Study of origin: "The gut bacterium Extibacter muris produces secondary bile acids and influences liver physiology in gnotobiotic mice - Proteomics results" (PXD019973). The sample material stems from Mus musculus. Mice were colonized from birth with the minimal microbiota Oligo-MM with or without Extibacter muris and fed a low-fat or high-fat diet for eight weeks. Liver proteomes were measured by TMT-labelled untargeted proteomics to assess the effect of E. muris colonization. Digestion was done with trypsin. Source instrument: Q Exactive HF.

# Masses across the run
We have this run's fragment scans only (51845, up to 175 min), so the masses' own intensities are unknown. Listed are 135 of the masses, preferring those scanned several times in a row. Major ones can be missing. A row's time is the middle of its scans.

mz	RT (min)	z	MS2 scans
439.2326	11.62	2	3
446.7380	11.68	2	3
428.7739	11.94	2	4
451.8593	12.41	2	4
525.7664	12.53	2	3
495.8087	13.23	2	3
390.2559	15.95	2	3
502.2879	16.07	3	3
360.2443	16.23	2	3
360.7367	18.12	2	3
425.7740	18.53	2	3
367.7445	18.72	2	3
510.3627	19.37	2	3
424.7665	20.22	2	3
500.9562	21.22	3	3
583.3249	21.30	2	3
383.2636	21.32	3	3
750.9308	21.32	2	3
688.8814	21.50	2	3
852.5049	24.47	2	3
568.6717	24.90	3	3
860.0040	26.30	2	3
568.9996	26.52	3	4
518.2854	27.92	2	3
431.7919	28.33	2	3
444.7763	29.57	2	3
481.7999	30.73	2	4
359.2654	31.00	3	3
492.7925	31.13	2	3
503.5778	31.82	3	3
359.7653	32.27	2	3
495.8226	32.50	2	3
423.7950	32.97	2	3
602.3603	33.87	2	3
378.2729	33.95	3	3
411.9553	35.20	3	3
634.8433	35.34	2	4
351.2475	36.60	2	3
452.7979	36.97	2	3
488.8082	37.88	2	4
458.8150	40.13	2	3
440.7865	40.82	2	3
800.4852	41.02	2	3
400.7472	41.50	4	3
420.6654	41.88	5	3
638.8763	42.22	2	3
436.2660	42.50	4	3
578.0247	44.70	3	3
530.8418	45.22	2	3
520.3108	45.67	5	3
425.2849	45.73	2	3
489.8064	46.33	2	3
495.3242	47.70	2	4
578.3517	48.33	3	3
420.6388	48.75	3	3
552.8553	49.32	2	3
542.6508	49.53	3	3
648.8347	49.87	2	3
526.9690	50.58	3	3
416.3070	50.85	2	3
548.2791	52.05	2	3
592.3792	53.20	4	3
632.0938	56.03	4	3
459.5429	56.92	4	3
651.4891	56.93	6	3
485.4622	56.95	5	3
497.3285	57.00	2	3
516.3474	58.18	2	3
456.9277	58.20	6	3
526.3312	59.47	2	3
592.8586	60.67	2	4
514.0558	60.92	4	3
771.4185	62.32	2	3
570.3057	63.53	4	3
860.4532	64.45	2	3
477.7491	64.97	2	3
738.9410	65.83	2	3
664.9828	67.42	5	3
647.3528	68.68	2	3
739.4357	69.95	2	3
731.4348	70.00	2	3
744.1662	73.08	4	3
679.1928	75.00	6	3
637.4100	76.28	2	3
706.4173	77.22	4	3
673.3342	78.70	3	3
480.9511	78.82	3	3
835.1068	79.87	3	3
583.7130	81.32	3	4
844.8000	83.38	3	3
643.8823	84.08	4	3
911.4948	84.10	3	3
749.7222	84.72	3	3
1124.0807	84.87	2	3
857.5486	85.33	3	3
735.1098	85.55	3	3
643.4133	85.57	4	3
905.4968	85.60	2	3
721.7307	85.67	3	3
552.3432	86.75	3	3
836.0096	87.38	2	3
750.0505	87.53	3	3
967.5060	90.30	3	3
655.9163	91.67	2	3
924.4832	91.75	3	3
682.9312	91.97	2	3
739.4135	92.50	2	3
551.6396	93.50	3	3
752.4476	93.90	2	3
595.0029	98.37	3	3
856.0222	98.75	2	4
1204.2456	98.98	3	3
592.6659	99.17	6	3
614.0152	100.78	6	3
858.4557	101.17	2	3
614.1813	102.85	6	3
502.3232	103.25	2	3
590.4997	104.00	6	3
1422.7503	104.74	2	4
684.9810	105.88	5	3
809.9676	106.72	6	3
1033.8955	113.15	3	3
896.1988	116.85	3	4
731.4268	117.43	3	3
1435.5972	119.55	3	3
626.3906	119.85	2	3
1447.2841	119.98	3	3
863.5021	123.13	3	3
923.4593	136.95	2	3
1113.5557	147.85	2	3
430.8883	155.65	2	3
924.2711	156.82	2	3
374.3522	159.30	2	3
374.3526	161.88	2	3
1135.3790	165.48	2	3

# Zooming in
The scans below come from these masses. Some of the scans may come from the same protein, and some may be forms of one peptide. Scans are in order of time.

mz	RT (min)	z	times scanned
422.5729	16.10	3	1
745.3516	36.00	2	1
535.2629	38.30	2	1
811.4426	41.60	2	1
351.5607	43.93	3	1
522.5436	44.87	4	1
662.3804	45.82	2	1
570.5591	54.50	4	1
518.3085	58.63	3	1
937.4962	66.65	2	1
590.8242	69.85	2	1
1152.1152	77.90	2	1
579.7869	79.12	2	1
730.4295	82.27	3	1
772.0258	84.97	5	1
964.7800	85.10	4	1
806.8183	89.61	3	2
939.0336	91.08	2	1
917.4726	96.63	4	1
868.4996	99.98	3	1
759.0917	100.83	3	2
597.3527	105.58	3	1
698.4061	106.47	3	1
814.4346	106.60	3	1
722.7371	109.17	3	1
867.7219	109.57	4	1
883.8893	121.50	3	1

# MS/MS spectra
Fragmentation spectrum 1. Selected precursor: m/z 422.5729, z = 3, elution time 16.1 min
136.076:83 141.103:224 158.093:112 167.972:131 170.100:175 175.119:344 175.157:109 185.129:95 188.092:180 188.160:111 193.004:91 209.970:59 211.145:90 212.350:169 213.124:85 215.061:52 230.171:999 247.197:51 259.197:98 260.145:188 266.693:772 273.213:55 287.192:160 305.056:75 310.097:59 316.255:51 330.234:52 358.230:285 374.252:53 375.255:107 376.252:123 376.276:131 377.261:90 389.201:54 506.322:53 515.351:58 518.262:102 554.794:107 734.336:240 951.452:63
Best match: [TMT6plex]-GASC[Carbamidomethyl]ERK[TMT6plex] [probable, 90%]
Source protein: Copper homeostasis protein cutC homolog (Cutc, Q9D8X1)
Labelled peaks: 230.171 = whole tag | 259.197 = a1 | 266.693 = y2^2 | 287.192 = b1 | 330.234 = a2 | 358.230 = b2 | 376.276 = y1 | 515.351 = y2-NH3 | 734.336 = b5

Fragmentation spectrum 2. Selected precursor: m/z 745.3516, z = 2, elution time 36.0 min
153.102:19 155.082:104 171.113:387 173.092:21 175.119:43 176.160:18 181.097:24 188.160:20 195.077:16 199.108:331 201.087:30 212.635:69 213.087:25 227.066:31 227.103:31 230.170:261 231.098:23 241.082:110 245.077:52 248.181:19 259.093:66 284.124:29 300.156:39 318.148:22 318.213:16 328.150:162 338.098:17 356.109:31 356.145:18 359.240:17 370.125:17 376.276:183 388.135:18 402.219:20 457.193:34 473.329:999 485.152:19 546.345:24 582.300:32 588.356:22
Best match: no peptide assigned

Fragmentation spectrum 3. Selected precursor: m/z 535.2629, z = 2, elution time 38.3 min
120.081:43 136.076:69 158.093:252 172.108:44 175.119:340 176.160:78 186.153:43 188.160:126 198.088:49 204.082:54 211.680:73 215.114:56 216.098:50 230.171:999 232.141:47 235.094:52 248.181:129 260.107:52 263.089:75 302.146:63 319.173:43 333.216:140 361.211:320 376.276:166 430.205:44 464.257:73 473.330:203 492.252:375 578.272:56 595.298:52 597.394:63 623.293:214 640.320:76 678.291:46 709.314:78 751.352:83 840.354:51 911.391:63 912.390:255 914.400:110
Best match: [TMT6plex]-MMMQSGR [secure, 99%]
Source protein: ADP/ATP translocase 2 (Slc25a5, P51881) (or a close relative)
Labelled peaks: 158.093 = y1-NH3 | 175.119 = y1 | 198.088 = int QS-H2O | 215.114 = y2-NH3 | 216.098 = int QS | 230.171 = whole tag | 232.141 = y2 | 235.094 = int MM-CO | 260.107 = int MQ | 263.089 = int MM | 302.146 = y3-NH3 | 319.173 = y3 | 333.216 = a1 | 361.211 = b1 | 430.205 = y4-NH3 | 464.257 = a2 | 492.252 = b2 | 578.272 = y5 | 595.298 = a3 | 623.293 = b3 | 709.314 = y6 | 751.352 = b4

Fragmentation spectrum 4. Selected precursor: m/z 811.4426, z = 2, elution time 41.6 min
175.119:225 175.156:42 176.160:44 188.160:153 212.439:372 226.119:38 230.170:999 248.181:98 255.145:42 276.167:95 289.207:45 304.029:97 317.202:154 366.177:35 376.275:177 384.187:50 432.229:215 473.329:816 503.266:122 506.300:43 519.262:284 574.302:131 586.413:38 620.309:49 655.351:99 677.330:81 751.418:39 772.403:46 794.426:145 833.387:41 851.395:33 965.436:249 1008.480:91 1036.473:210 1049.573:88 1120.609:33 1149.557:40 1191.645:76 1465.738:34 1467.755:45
Best match: [TMT6plex]-SSDTGSSNALPK[TMT6plex] [secure, 98%]
Source protein: Swi5-dependent recombination DNA repair protein 1 homolog (Sfr1, Q8BP27)
Labelled peaks: 230.170 = whole tag | 289.207 = a1 | 317.202 = b1 | 376.275 = y1 | 473.329 = y2 | 519.262 = b3 | 586.413 = y3 | 620.309 = b4 | 677.330 = b5 | 833.387 = b7-H2O | 851.395 = b7 | 965.436 = b8 | 1008.480 = a9 | 1036.473 = b9 | 1149.557 = b10

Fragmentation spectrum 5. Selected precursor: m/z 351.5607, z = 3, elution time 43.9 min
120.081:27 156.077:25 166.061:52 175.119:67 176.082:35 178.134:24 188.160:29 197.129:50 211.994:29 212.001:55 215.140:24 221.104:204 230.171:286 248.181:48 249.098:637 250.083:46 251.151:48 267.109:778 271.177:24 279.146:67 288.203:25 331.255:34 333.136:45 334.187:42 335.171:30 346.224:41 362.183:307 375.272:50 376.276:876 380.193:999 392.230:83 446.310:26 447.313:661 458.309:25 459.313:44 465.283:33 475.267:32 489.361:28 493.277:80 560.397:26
Best match: EHLLLAK[TMT6plex] [secure, 98%]
Source protein: Elongation factor Tu, mitochondrial (Tufm, Q8BFR5)
Labelled peaks: 230.171 = whole tag | 249.098 = b2-H2O | 251.151 = int HL | 267.109 = b2 | 362.183 = b3-H2O | 376.276 = y1 | 380.193 = b3 | 447.313 = y2 | 465.283 = a4 | 475.267 = b4-H2O | 493.277 = b4 | 560.397 = y3

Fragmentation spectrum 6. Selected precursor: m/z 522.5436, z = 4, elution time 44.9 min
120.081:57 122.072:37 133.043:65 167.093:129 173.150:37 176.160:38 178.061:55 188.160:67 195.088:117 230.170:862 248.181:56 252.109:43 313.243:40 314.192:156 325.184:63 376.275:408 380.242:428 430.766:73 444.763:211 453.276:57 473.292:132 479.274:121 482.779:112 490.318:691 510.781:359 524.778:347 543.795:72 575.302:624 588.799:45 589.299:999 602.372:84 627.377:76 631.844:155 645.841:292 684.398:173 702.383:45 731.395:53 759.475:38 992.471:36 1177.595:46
Best match: [TMT6plex]-K[TMT6plex]GDEC[Carbamidomethyl]ELLGHNK[TMT6plex] [secure, 99%]
Source protein: Elongation factor Tu, mitochondrial (Tufm, Q8BFR5)
Labelled peaks: 133.043 = immonium C(cam) | 167.093 = int GH-CO | 195.088 = int GH | 230.170 = whole tag | 252.109 = int HN | 314.192 = y3^2 | 376.275 = y1 | 380.242 = b3^2 | 444.763 = b4^2 | 473.292 = y2-NH3 | 490.318 = y2 | 524.778 = b5^2 | 589.299 = b6^2 | 627.377 = y3 | 645.841 = b7^2 | 684.398 = y4 | 702.383 = b8^2 | 759.475 = b3 | 1177.595 = b6

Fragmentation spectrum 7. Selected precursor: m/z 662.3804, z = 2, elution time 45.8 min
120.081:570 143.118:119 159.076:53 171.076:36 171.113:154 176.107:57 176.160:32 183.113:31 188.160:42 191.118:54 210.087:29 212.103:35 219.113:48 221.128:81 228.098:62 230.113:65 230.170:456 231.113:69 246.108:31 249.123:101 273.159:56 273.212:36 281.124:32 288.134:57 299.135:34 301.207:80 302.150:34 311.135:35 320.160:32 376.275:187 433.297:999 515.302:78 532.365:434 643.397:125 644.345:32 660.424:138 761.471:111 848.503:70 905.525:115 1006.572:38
Best match: VAFTGSTQVGK[TMT6plex] [secure, 99%]
Source protein: Aldehyde dehydrogenase 1A1 (Aldh1a1, P24549)
Labelled peaks: 120.081 = immonium F | 143.118 = a2 | 159.076 = int TG | 171.113 = b2 | 191.118 = int AF-CO | 212.103 = int TQ-H2O | 219.113 = int AF | 221.128 = int FT-CO | 228.098 = int TGS-H2O | 230.113 = int TQ | 230.170 = whole tag | 231.113 = int FT-H2O | 246.108 = int TGS | 249.123 = int FT | 302.150 = int AFT-H2O | 320.160 = int AFT | 376.275 = y1 | 433.297 = y2 | 532.365 = y3 | 643.397 = y4-NH3 | 660.424 = y4 | 761.471 = y5 | 848.503 = y6 | 905.525 = y7 | 1006.572 = y8

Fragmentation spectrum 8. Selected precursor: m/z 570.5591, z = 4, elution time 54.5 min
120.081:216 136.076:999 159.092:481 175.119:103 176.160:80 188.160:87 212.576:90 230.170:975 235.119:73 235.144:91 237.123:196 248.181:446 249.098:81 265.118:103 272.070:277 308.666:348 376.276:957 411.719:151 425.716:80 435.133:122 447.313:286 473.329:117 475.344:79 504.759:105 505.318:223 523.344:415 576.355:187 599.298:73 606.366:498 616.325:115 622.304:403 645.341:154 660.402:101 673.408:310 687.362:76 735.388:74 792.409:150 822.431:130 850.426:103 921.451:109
Best match: [TMT6plex]-NSSPARTPPQASPARTSPAR as its M+1 isotope [outside chance, 15%]; else [TMT6plex]-N[Deamidated]SSPARTPPQASPARTSPAR [outside chance, 15%]; else something else [favoured, 70%]
Source protein: Transmembrane protease serine 13 (Tmprss13, Q5U405), if the peptide is right
Labelled peaks (top candidate): 175.119 = y1 | 230.170 = whole tag

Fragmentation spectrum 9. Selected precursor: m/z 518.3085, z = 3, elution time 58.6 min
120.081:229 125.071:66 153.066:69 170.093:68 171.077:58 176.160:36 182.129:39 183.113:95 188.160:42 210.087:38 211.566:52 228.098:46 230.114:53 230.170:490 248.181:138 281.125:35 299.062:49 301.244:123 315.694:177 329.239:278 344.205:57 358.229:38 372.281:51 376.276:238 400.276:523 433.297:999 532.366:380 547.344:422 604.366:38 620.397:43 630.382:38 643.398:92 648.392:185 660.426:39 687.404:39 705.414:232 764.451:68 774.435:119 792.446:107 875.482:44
Compared with scan 7, this peptide measures about 229.16 Da heavier. Shared peaks include scan 7's y1, y2, y3 and y4. Moved by the same mass: that scan's b2 to 400.276.
Best match: [TMT6plex]-VAFTGSTQVGK[TMT6plex] [secure, 99%]
Source protein: Aldehyde dehydrogenase 1A1 (Aldh1a1, P24549)
Labelled peaks: 120.081 = immonium F | 230.114 = int TQ | 230.170 = whole tag | 301.244 = a1 | 329.239 = b1 | 372.281 = a2 | 376.276 = y1 | 400.276 = b2 | 433.297 = y2 | 532.366 = y3 | 547.344 = b3 | 620.397 = a4 | 630.382 = b4-H2O | 643.398 = y4-NH3 | 648.392 = b4 | 660.426 = y4 | 687.404 = b5-H2O | 705.414 = b5 | 764.451 = a6 | 774.435 = b6-H2O | 792.446 = b6 | 875.482 = b7-H2O

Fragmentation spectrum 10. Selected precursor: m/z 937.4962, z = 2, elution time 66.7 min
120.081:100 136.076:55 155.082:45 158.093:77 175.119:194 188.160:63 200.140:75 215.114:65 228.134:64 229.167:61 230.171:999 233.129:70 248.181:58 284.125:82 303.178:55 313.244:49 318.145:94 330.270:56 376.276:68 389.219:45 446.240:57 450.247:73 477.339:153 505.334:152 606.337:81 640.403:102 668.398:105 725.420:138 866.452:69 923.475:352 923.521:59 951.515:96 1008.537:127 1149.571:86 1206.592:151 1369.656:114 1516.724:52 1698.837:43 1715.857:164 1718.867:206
Best match: K[TMT6plex]FYGPEGPYGVFAGR [probable, 95%]; else [TMT6plex]-KFYGPEGPYGVFAGR [outside chance, 5%]
Source protein: Membrane-associated progesterone receptor component 1 (Pgrmc1, O55022)
Labelled peaks (top candidate): 120.081 = immonium F | 136.076 = immonium Y | 155.082 = int GP | 158.093 = y1-NH3 | 175.119 = y1 | 215.114 = y2-NH3 | 230.171 = whole tag | 284.125 = int GPE | 303.178 = y3 | 318.145 = int YGP | 330.270 = a1 | 450.247 = y4 | 477.339 = a2 | 505.334 = b2 | 606.337 = y6 | 640.403 = a3 | 668.398 = b3 | 725.420 = b4 | 866.452 = y8 | 923.475 = y9 | 923.521 = a6 | 951.515 = b6 | 1008.537 = b7 | 1149.571 = y11 | 1206.592 = y12 | 1369.656 = y13 | 1516.724 = y14

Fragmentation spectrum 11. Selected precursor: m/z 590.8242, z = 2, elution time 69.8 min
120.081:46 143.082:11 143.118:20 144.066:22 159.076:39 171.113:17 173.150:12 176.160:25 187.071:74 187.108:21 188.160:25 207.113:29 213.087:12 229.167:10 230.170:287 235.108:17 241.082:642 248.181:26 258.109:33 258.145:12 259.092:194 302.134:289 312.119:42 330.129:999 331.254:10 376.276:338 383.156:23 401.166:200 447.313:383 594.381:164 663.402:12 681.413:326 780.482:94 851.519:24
Best match: [Acetyl]-TDAAVSFAK[TMT6plex] [secure, 99%]
Source protein: ADP/ATP translocase 2 (Slc25a5, P51881)
Labelled peaks: 120.081 = immonium F | 143.082 = int AA | 143.118 = int AV-CO | 144.066 = b1 | 159.076 = int DA-CO | 171.113 = int AV | 187.071 = int DA | 187.108 = int VS | 207.113 = int SF-CO | 230.170 = whole tag | 235.108 = int SF | 241.082 = b2-H2O | 258.109 = int DAA | 258.145 = int AVS | 259.092 = b2 | 302.134 = a3 | 312.119 = b3-H2O | 330.129 = b3 | 376.276 = y1 | 383.156 = b4-H2O | 401.166 = b4 | 447.313 = y2 | 594.381 = y3 | 663.402 = y4-H2O | 681.413 = y4 | 780.482 = y5 | 851.519 = y6

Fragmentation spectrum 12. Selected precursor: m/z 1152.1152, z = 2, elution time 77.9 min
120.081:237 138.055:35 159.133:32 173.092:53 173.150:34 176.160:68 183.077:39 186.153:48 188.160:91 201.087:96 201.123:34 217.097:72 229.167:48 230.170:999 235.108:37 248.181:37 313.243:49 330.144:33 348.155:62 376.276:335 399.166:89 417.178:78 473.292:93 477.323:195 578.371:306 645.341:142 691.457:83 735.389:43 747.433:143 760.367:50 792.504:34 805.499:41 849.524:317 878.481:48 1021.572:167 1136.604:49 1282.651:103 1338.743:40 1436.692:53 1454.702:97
Best match: EAFSLFDK[TMT6plex]DGDGTITTK[TMT6plex] [secure, 99%]
Source protein: Calmodulin-1 (Calm1, P0DP26)
Labelled peaks: 120.081 = immonium F | 173.092 = a2 | 183.077 = b2-H2O | 201.087 = b2 | 201.123 = int SL | 217.097 = int FS-H2O | 230.170 = whole tag | 235.108 = int FS | 330.144 = b3-H2O | 348.155 = b3 | 376.276 = y1 | 417.178 = b4-H2O | 473.292 = int DK[TMT6plex] | 477.323 = y2 | 578.371 = y3 | 645.341 = int DK[TMT6plex]DG | 691.457 = y4 | 735.389 = int FDK[TMT6plex]D | 747.433 = y10^2 | 792.504 = y5 | 849.524 = y6 | 878.481 = y12^2 | 1021.572 = y8 | 1136.604 = y9 | 1282.651 = b9 | 1436.692 = b11-H2O | 1454.702 = b11

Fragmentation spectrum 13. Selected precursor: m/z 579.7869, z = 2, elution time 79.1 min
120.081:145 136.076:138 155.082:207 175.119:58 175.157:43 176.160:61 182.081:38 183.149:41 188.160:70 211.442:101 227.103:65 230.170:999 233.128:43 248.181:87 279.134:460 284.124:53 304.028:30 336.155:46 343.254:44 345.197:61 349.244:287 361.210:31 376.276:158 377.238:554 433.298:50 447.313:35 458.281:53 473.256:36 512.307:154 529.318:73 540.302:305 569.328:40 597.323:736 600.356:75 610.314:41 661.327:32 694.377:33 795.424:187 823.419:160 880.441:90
Best match: [TMT6plex]-FYGPEGPY [secure, 99%]
Source protein: Membrane-associated progesterone receptor component 1 (Pgrmc1, O55022)
Labelled peaks: 120.081 = immonium F | 136.076 = immonium Y | 155.082 = int GP | 182.081 = y1 | 227.103 = int PE | 230.170 = whole tag | 279.134 = y2 | 284.124 = int GPE | 336.155 = y3 | 349.244 = a1 | 377.238 = b1 | 512.307 = a2 | 540.302 = b2 | 569.328 = a3 | 597.323 = b3 | 694.377 = b4 | 795.424 = a5 | 823.419 = b5 | 880.441 = b6

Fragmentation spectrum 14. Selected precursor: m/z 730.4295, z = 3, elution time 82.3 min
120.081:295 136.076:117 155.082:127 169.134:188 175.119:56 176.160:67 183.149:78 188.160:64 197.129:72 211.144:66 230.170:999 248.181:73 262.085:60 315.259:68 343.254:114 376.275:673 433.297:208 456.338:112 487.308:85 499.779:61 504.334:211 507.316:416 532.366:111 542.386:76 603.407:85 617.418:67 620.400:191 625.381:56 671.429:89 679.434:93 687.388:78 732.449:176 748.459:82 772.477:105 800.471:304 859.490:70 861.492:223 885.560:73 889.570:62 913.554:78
Best match: IAK[TMT6plex]EEIFGPVQQIMK[TMT6plex] [secure, 99%]
Source protein: Aldehyde dehydrogenase 1A1 (Aldh1a1, P24549) (or a close relative)
Labelled peaks: 120.081 = immonium F | 230.170 = whole tag | 376.275 = y1 | 507.316 = y2 | 542.386 = b3 | 620.400 = y3 | 671.429 = b4 | 687.388 = int AK[TMT6plex]EE | 748.459 = y4 | 772.477 = a5 | 800.471 = b5 | 859.490 = y5-NH3 | 885.560 = a6 | 913.554 = b6

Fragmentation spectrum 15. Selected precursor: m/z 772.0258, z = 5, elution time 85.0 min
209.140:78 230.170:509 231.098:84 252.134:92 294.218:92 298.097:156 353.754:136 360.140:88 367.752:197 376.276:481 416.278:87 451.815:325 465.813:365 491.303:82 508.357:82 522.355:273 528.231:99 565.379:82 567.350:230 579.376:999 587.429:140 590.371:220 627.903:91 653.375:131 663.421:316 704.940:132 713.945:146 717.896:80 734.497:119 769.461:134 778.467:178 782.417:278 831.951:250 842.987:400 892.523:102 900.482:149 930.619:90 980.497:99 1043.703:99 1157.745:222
Best match: [TMT6plex]-K[TMT6plex]FPVLNPATEEVIC[Carbamidomethyl]HVEEGDK[TMT6plex]ADVDK[TMT6plex] [secure, 99%]
Source protein: Aldehyde dehydrogenase 1A1 (Aldh1a1, P24549) (or a close relative)
Labelled peaks: 230.170 = whole tag | 231.098 = int TE | 294.218 = b1^2 | 298.097 = int C[Carbamidomethyl]H | 360.140 = int TEE | 367.752 = b2^2 | 376.276 = y1 | 416.278 = b3^2 | 465.813 = b4^2 | 491.303 = y2 | 522.355 = b5^2 | 528.231 = int PATEE | 567.350 = y6^2 | 579.376 = b6^2 | 587.429 = b1 | 590.371 = y3 | 627.903 = b7^2 | 653.375 = y8^2 | 663.421 = b8^2 | 704.940 = b9-H2O^2 | 713.945 = b9^2 | 717.896 = y9^2 | 734.497 = b2 | 769.461 = b10-H2O^2 | 778.467 = b10^2 | 782.417 = y10^2 | 831.951 = y11^2 | 842.987 = b11^2 | 892.523 = b12^2 | 900.482 = y12^2 | 930.619 = b4 | 980.497 = y13^2 | 1043.703 = b5 | 1157.745 = b6

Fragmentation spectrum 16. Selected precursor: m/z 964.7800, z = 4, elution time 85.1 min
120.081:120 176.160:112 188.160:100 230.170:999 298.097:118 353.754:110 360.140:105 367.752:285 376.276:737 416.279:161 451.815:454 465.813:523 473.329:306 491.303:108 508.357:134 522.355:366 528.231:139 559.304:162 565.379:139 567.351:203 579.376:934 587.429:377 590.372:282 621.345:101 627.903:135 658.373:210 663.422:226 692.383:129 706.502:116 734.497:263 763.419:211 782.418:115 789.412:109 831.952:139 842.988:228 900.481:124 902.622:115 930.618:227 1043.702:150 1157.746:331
Same neutral mass as scan 15, in a different charge state and at about the same time. Recurring here: that scan's b11^2, y1, y2, y3, y6^2, y10^2, y11^2 and y12^2.
Best match: [TMT6plex]-K[TMT6plex]FPVLNPATEEVIC[Carbamidomethyl]HVEEGDK[TMT6plex]ADVDK[TMT6plex] [secure, 99%]
Source protein: Aldehyde dehydrogenase 1A1 (Aldh1a1, P24549) (or a close relative)
Labelled peaks: 120.081 = immonium F | 230.170 = whole tag | 298.097 = int C[Carbamidomethyl]H | 360.140 = int TEE | 367.752 = b2^2 | 376.276 = y1 | 416.279 = b3^2 | 465.813 = b4^2 | 491.303 = y2 | 522.355 = b5^2 | 528.231 = int PATEE | 567.351 = y6^2 | 579.376 = b6^2 | 587.429 = b1 | 590.372 = y3 | 627.903 = b7^2 | 663.422 = b8^2 | 706.502 = a2 | 734.497 = b2 | 782.418 = y10^2 | 831.952 = y11^2 | 842.988 = b11^2 | 900.481 = y12^2 | 902.622 = a4 | 930.618 = b4 | 1043.702 = b5 | 1157.746 = b6

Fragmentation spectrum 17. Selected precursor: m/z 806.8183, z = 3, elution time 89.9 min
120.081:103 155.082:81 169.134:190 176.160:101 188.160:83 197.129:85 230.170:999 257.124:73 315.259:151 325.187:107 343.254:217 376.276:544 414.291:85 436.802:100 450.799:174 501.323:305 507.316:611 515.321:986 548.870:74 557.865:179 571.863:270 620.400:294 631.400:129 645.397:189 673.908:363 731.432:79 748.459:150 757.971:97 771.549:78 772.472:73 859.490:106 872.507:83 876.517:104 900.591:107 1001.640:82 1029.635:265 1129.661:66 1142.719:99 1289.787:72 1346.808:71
Compared with scan 14, this peptide measures about 229.17 Da heavier. Recurring here: that scan's y1, y2, y3 and y4. Shifted by that mass: scan 14's b3 to 771.549, b4 to 900.591, b5 to 1029.635, b6 to 1142.719.
Best match: [TMT6plex]-IAK[TMT6plex]EEIFGPVQQIMK[TMT6plex] [secure, 99%]
Source protein: Aldehyde dehydrogenase 1A1 (Aldh1a1, P24549) (or a close relative)
Labelled peaks: 120.081 = immonium F | 155.082 = int GP | 169.134 = int PV-CO | 197.129 = int PV | 230.170 = whole tag | 257.124 = int QQ | 315.259 = a1 | 325.187 = int PVQ | 343.254 = b1 | 376.276 = y1 | 414.291 = b2 | 450.799 = b4^2 | 507.316 = y2 | 515.321 = b5^2 | 571.863 = b6^2 | 620.400 = y3 | 645.397 = b7^2 | 673.908 = b8^2 | 731.432 = y4-NH3 | 748.459 = y4 | 771.549 = b3 | 859.490 = y5-NH3 | 876.517 = y5 | 900.591 = b4 | 1001.640 = a5 | 1029.635 = b5 | 1129.661 = y8 | 1142.719 = b6 | 1289.787 = b7 | 1346.808 = b8

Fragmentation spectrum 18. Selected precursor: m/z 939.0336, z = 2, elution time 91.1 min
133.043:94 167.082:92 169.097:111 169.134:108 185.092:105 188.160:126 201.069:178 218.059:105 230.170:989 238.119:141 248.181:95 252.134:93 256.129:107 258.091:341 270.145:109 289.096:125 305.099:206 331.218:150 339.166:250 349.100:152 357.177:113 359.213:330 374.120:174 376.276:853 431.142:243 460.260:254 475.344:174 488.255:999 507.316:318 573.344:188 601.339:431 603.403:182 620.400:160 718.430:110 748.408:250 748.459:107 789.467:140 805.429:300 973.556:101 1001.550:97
Against scan 14, this peptide measures about 312.21 Da lighter. Shared peaks include scan 14's y1, y2, y3 and y4. Moved by the same mass: that scan's b4 to 359.213 (b1 here), b5 to 488.255 (b2 here), b6 to 601.339 (b3 here).
Best match: [TMT6plex]-EEIFGPVQQIMK[TMT6plex] [secure, 99%]
Source protein: Aldehyde dehydrogenase 1A1 (Aldh1a1, P24549) (or a close relative)
Labelled peaks: 230.170 = whole tag | 331.218 = a1 | 359.213 = b1 | 376.276 = y1 | 460.260 = a2 | 488.255 = b2 | 507.316 = y2 | 573.344 = a3 | 601.339 = b3 | 620.400 = y3 | 748.408 = b4 | 748.459 = y4 | 805.429 = b5 | 973.556 = a7 | 1001.550 = b7

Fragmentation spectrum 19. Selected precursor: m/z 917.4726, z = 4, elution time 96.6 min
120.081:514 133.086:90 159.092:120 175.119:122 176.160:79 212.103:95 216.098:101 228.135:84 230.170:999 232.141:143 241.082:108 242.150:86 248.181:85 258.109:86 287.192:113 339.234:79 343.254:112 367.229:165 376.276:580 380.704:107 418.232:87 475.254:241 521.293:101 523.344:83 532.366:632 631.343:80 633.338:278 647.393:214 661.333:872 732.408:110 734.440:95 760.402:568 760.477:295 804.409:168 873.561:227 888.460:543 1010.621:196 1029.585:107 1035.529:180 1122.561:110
Best match: [TMT6plex]-GMGWVQFSSQEELQNALQQEHHIIDGVK[TMT6plex] [secure, 99%]
Source protein: SRA stem-loop-interacting RNA-binding protein, mitochondrial (Slirp, Q9D8T7)
Labelled peaks: 120.081 = immonium F | 159.092 = immonium W | 216.098 = int SQ | 228.135 = int VQ | 230.170 = whole tag | 242.150 = int LQ | 258.109 = int QE | 287.192 = b1 | 376.276 = y1 | 418.232 = b2 | 475.254 = b3 | 532.366 = y3 | 633.338 = a4 | 647.393 = y4 | 661.333 = b4 | 732.408 = a5 | 760.402 = b5 | 760.477 = y5 | 873.561 = y6 | 888.460 = b6 | 1010.621 = y7 | 1035.529 = b7 | 1122.561 = b8

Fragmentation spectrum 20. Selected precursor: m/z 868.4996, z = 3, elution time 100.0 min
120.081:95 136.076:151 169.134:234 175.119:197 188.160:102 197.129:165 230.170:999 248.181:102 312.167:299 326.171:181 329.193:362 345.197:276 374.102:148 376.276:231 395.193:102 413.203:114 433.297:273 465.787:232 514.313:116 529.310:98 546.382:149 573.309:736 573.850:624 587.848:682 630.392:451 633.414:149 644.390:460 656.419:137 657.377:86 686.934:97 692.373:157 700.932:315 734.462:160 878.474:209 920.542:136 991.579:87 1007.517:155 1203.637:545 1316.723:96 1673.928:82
Best match: [TMT6plex]-DLDK[TMT6plex]PFLLPVESVYSIPGR [secure, 99%]
Source protein: Elongation factor Tu, mitochondrial (Tufm, Q8BFR5)
Labelled peaks: 120.081 = immonium F | 136.076 = immonium Y | 169.134 = int PV-CO | 175.119 = y1 | 197.129 = int PV | 230.170 = whole tag | 312.167 = y3-NH3 | 326.171 = int PVE | 329.193 = y3 | 345.197 = b1 | 413.203 = int PVES | 465.787 = b4^2 | 514.313 = b5^2 | 529.310 = y5 | 573.309 = b3 | 587.848 = b6^2 | 644.390 = b7^2 | 692.373 = y6 | 700.932 = b8^2 | 878.474 = y8 | 1007.517 = y9 | 1203.637 = y11 | 1316.723 = y12 | 1673.928 = y15

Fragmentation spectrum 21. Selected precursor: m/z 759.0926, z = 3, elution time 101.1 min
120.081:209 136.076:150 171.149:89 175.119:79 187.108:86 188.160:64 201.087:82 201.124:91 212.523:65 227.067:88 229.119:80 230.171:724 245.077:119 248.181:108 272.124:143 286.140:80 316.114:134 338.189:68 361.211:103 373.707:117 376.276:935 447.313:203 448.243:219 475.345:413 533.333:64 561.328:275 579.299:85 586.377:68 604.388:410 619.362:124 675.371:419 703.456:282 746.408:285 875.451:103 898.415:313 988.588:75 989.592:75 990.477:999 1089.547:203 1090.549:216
Best match: [TMT6plex]-MSINAEDVVVGDLVEVK[TMT6plex] [secure, 99%]
Source protein: Sodium/potassium-transporting ATPase subunit alpha-1 (Atp1a1, Q8VDN2)
Labelled peaks: 201.087 = int AE | 201.124 = int SI | 227.067 = int ED-H2O | 229.119 = int DL | 230.171 = whole tag | 245.077 = int ED | 272.124 = int VGD | 286.140 = int GDL | 316.114 = int AED | 361.211 = b1 | 376.276 = y1 | 448.243 = b2 | 475.345 = y2 | 533.333 = a3 | 561.328 = b3 | 586.377 = y3-H2O | 604.388 = y3 | 675.371 = b4 | 703.456 = y4 | 746.408 = b5 | 875.451 = b6 | 988.588 = y7 | 989.592 = y7 iso1 | 990.477 = b7 | 1089.547 = b8 | 1090.549 = b8 iso1

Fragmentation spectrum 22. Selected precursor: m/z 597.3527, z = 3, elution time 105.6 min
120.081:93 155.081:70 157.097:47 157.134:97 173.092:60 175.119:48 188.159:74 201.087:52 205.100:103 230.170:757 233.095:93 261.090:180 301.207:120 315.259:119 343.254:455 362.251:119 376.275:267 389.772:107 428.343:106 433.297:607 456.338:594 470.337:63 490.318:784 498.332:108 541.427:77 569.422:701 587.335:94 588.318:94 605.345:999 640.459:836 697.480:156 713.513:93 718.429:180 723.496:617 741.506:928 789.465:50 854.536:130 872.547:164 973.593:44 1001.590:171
Best match: [TMT6plex]-LLLATMEALN[Deamidated]GGK[TMT6plex] [secure, 99%]
Source protein: Aldehyde dehydrogenase 1A1 (Aldh1a1, P24549)
Labelled peaks: 155.081 = int AT-H2O | 173.092 = int AT | 201.087 = int EA | 205.100 = int TM-CO | 230.170 = whole tag | 233.095 = int TM | 261.090 = int ME | 315.259 = a1 | 343.254 = b1 | 376.275 = y1 | 428.343 = a2 | 433.297 = y2 | 456.338 = b2 | 490.318 = y3 | 541.427 = a3 | 569.422 = b3 | 587.335 = y4-H2O | 588.318 = y4-NH3 | 605.345 = y4 | 640.459 = b4 | 713.513 = a5 | 718.429 = y5 | 723.496 = b5-H2O | 741.506 = b5 | 789.465 = y6 | 854.536 = b6-H2O | 872.547 = b6 | 973.593 = a7 | 1001.590 = b7

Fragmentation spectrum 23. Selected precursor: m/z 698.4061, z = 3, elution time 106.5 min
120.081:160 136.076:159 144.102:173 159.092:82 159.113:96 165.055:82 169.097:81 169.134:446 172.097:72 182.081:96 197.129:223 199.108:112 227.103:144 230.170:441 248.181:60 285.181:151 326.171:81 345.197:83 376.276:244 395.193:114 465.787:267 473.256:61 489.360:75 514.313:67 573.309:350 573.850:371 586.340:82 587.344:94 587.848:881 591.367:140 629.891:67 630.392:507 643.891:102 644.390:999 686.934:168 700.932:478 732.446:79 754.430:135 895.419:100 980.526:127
Against scan 20, the neutral mass is about 510.28 Da lighter. The peaks in common include that scan's b1, b3, b4^2, b5^2, b6^2, b7^2 and b8^2.
Best match: [TMT6plex]-DLDK[TMT6plex]PFLLPVESVY [secure, 99%]
Source protein: Elongation factor Tu, mitochondrial (Tufm, Q8BFR5)
Labelled peaks: 120.081 = immonium F | 136.076 = immonium Y | 169.134 = int PV-CO | 182.081 = y1 | 197.129 = int PV | 230.170 = whole tag | 326.171 = int PVE | 345.197 = b1 | 465.787 = b4^2 | 514.313 = b5^2 | 573.309 = b3 | 587.848 = b6^2 | 644.390 = b7^2 | 700.932 = b8^2

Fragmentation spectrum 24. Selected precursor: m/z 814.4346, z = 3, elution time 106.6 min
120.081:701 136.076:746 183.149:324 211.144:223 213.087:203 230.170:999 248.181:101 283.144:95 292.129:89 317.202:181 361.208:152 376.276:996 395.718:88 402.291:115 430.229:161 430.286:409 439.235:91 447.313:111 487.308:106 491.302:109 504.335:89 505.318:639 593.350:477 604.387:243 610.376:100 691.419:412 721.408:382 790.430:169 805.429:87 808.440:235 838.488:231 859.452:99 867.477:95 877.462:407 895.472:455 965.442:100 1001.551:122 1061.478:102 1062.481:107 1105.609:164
Best match: [TMT6plex]-SIYQSSPLFGMYFSVEK[TMT6plex] [secure, 99%]
Source protein: Mitochondrial amidoxime reducing component 2 (Mtarc2, Q922Q1)
Labelled peaks: 120.081 = immonium F | 136.076 = immonium Y | 183.149 = int PL-CO | 211.144 = int PL | 230.170 = whole tag | 292.129 = int YQ | 317.202 = b1 | 376.276 = y1 | 402.291 = a2 | 430.286 = b2 | 487.308 = y2-H2O | 505.318 = y2 | 593.350 = b3 | 604.387 = y3 | 691.419 = y4 | 721.408 = b4 | 790.430 = b5-H2O | 808.440 = b5 | 838.488 = y5 | 867.477 = a6 | 877.462 = b6-H2O | 895.472 = b6 | 1001.551 = y6 | 1105.609 = b8

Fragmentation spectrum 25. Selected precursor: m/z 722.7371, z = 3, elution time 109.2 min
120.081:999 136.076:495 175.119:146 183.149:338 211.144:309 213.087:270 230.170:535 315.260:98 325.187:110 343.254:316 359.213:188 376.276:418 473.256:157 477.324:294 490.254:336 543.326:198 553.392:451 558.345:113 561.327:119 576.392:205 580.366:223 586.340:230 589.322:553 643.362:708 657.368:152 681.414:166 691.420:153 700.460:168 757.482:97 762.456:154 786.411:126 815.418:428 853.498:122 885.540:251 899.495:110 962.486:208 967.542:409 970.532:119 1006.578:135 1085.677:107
Best match: [TMT6plex]-EMVPEFVVPDLTGFK[TMT6plex] [secure, 99%]
Source protein: Large ribosomal subunit protein mL41 (Mrpl41, Q9CQN7)
Labelled peaks: 120.081 = immonium F | 230.170 = whole tag | 359.213 = b1 | 376.276 = y1 | 490.254 = b2 | 561.327 = a3 | 580.366 = y3 | 589.322 = b3 | 681.414 = y4 | 815.418 = b5 | 962.486 = b6 | 1006.578 = y7
Apparently also in the isolation window: [TMT6plex]-EGGLGPLNIPLLADVTK[TMT6plex] (3+), giving 473.256 = b3 | 477.324 = y2 | 576.392 = y3 | 586.340 = b4 | 643.362 = b5 | 691.420 = y4 | 762.456 = y5 | 853.498 = b7 | 967.542 = b8 | 1085.677 = y8

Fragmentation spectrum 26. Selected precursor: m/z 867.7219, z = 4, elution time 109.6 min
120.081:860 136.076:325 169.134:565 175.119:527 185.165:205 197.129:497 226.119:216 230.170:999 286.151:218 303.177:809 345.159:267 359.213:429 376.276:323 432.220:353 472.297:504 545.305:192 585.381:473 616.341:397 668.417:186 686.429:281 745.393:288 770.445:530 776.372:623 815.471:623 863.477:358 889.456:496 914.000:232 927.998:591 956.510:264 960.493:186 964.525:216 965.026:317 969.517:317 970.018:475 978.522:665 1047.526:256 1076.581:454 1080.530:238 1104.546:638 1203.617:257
Best match: [TMT6plex]-ELLTEFGYK[TMT6plex]GEETPVIVGSALC[Carbamidomethyl]ALEQR [secure, 99%]
Source protein: Elongation factor Tu, mitochondrial (Tufm, Q8BFR5)
Labelled peaks: 120.081 = immonium F | 136.076 = immonium Y | 169.134 = int PV-CO | 175.119 = y1 | 197.129 = int PV | 230.170 = whole tag | 286.151 = y2-NH3 | 303.177 = y2 | 345.159 = int ALC[Carbamidomethyl] | 359.213 = b1 | 432.220 = y3 | 472.297 = b2 | 545.305 = y4 | 585.381 = b3 | 616.341 = y5 | 668.417 = b4-H2O | 686.429 = b4 | 770.445 = b9^2 | 776.372 = y6 | 815.471 = b5 | 863.477 = b11^2 | 889.456 = y7 | 927.998 = b12^2 | 960.493 = y8 | 969.517 = b13-H2O^2 | 970.018 = b13-H2O^2 iso1 | 978.522 = b13^2 | 1047.526 = y9 | 1076.581 = b15^2 | 1104.546 = y10 | 1203.617 = y11

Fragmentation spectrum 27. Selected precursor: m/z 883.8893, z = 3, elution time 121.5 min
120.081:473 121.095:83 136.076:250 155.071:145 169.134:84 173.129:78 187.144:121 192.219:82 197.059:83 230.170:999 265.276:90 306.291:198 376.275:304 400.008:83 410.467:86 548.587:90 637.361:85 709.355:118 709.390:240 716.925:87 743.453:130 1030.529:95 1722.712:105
Best match: unknown

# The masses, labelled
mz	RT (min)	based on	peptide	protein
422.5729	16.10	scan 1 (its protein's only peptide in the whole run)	[TMT6plex]-GASC[Carbamidomethyl]ERK[TMT6plex]	Cutc (rests on one peptide)
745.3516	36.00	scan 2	unknown	-
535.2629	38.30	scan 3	[TMT6plex]-MMMQSGR	Slc25a5 (or a close relative)
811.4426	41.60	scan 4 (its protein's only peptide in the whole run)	[TMT6plex]-SSDTGSSNALPK[TMT6plex]	Sfr1 (rests on one peptide)
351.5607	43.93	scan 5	EHLLLAK[TMT6plex]	Tufm
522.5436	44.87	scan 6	[TMT6plex]-K[TMT6plex]GDEC[Carbamidomethyl]ELLGHNK[TMT6plex]	Tufm
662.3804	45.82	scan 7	VAFTGSTQVGK[TMT6plex]	Aldh1a1
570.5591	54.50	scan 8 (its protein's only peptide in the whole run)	[TMT6plex]-NSSPARTPPQASPARTSPAR as its M+1 isotope (only a guess)	Tmprss13, if the peptide is right (rests on one peptide)
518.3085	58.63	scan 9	[TMT6plex]-VAFTGSTQVGK[TMT6plex]	Aldh1a1
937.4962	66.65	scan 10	K[TMT6plex]FYGPEGPYGVFAGR (site uncertain)	Pgrmc1
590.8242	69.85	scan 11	[Acetyl]-TDAAVSFAK[TMT6plex]	Slc25a5
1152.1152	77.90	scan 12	EAFSLFDK[TMT6plex]DGDGTITTK[TMT6plex]	Calm1
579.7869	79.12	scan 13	[TMT6plex]-FYGPEGPY	Pgrmc1
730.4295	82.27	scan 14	IAK[TMT6plex]EEIFGPVQQIMK[TMT6plex]	Aldh1a1 (or a close relative)
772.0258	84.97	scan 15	[TMT6plex]-K[TMT6plex]FPVLNPATEEVIC[Carbamidomethyl]HVEEGDK[TMT6plex]ADVDK[TMT6plex]	Aldh1a1 (or a close relative)
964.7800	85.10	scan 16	[TMT6plex]-K[TMT6plex]FPVLNPATEEVIC[Carbamidomethyl]HVEEGDK[TMT6plex]ADVDK[TMT6plex]	Aldh1a1 (or a close relative)
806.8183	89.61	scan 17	[TMT6plex]-IAK[TMT6plex]EEIFGPVQQIMK[TMT6plex]	Aldh1a1 (or a close relative)
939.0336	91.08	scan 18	[TMT6plex]-EEIFGPVQQIMK[TMT6plex]	Aldh1a1 (or a close relative)
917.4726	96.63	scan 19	[TMT6plex]-GMGWVQFSSQEELQNALQQEHHIIDGVK[TMT6plex]	Slirp
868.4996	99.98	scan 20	[TMT6plex]-DLDK[TMT6plex]PFLLPVESVYSIPGR	Tufm
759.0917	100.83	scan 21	[TMT6plex]-MSINAEDVVVGDLVEVK[TMT6plex]	Atp1a1
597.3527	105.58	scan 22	[TMT6plex]-LLLATMEALN[Deamidated]GGK[TMT6plex]	Aldh1a1
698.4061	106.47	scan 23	[TMT6plex]-DLDK[TMT6plex]PFLLPVESVY	Tufm
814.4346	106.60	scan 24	[TMT6plex]-SIYQSSPLFGMYFSVEK[TMT6plex]	Mtarc2
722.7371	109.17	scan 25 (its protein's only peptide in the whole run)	[TMT6plex]-EMVPEFVVPDLTGFK[TMT6plex]	Mrpl41 (rests on one peptide)
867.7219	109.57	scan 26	[TMT6plex]-ELLTEFGYK[TMT6plex]GEETPVIVGSALC[Carbamidomethyl]ALEQR	Tufm
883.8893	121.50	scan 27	unknown	-

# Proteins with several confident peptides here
- Scans 3 and 11: 2 peptides of ADP/ATP translocase 2 (Slc25a5, P51881). These scans cover residues 2-10 and 238-244 of its 298 residues. 1 of the peptides could also come from a close relative.
- Scans 5, 6, 20, 23 and 26: 5 peptides of Elongation factor Tu, mitochondrial (Tufm, Q8BFR5). These scans cover residues 163-169, 201-227, 253-271 and 286-297 of its 452 residues.
- Scans 7, 9, 14, 15, 16, 17, 18 and 22: 5 peptides of Aldehyde dehydrogenase 1A1 (Aldh1a1, P24549). These scans cover residues 37-62, 101-113, 242-252 and 396-410 of its 501 residues. 3 of the peptides could also come from a close relative.
- Scans 10 and 13: 2 peptides of Membrane-associated progesterone receptor component 1 (Pgrmc1, O55022). These scans cover residues 105-119 of its 195 residues.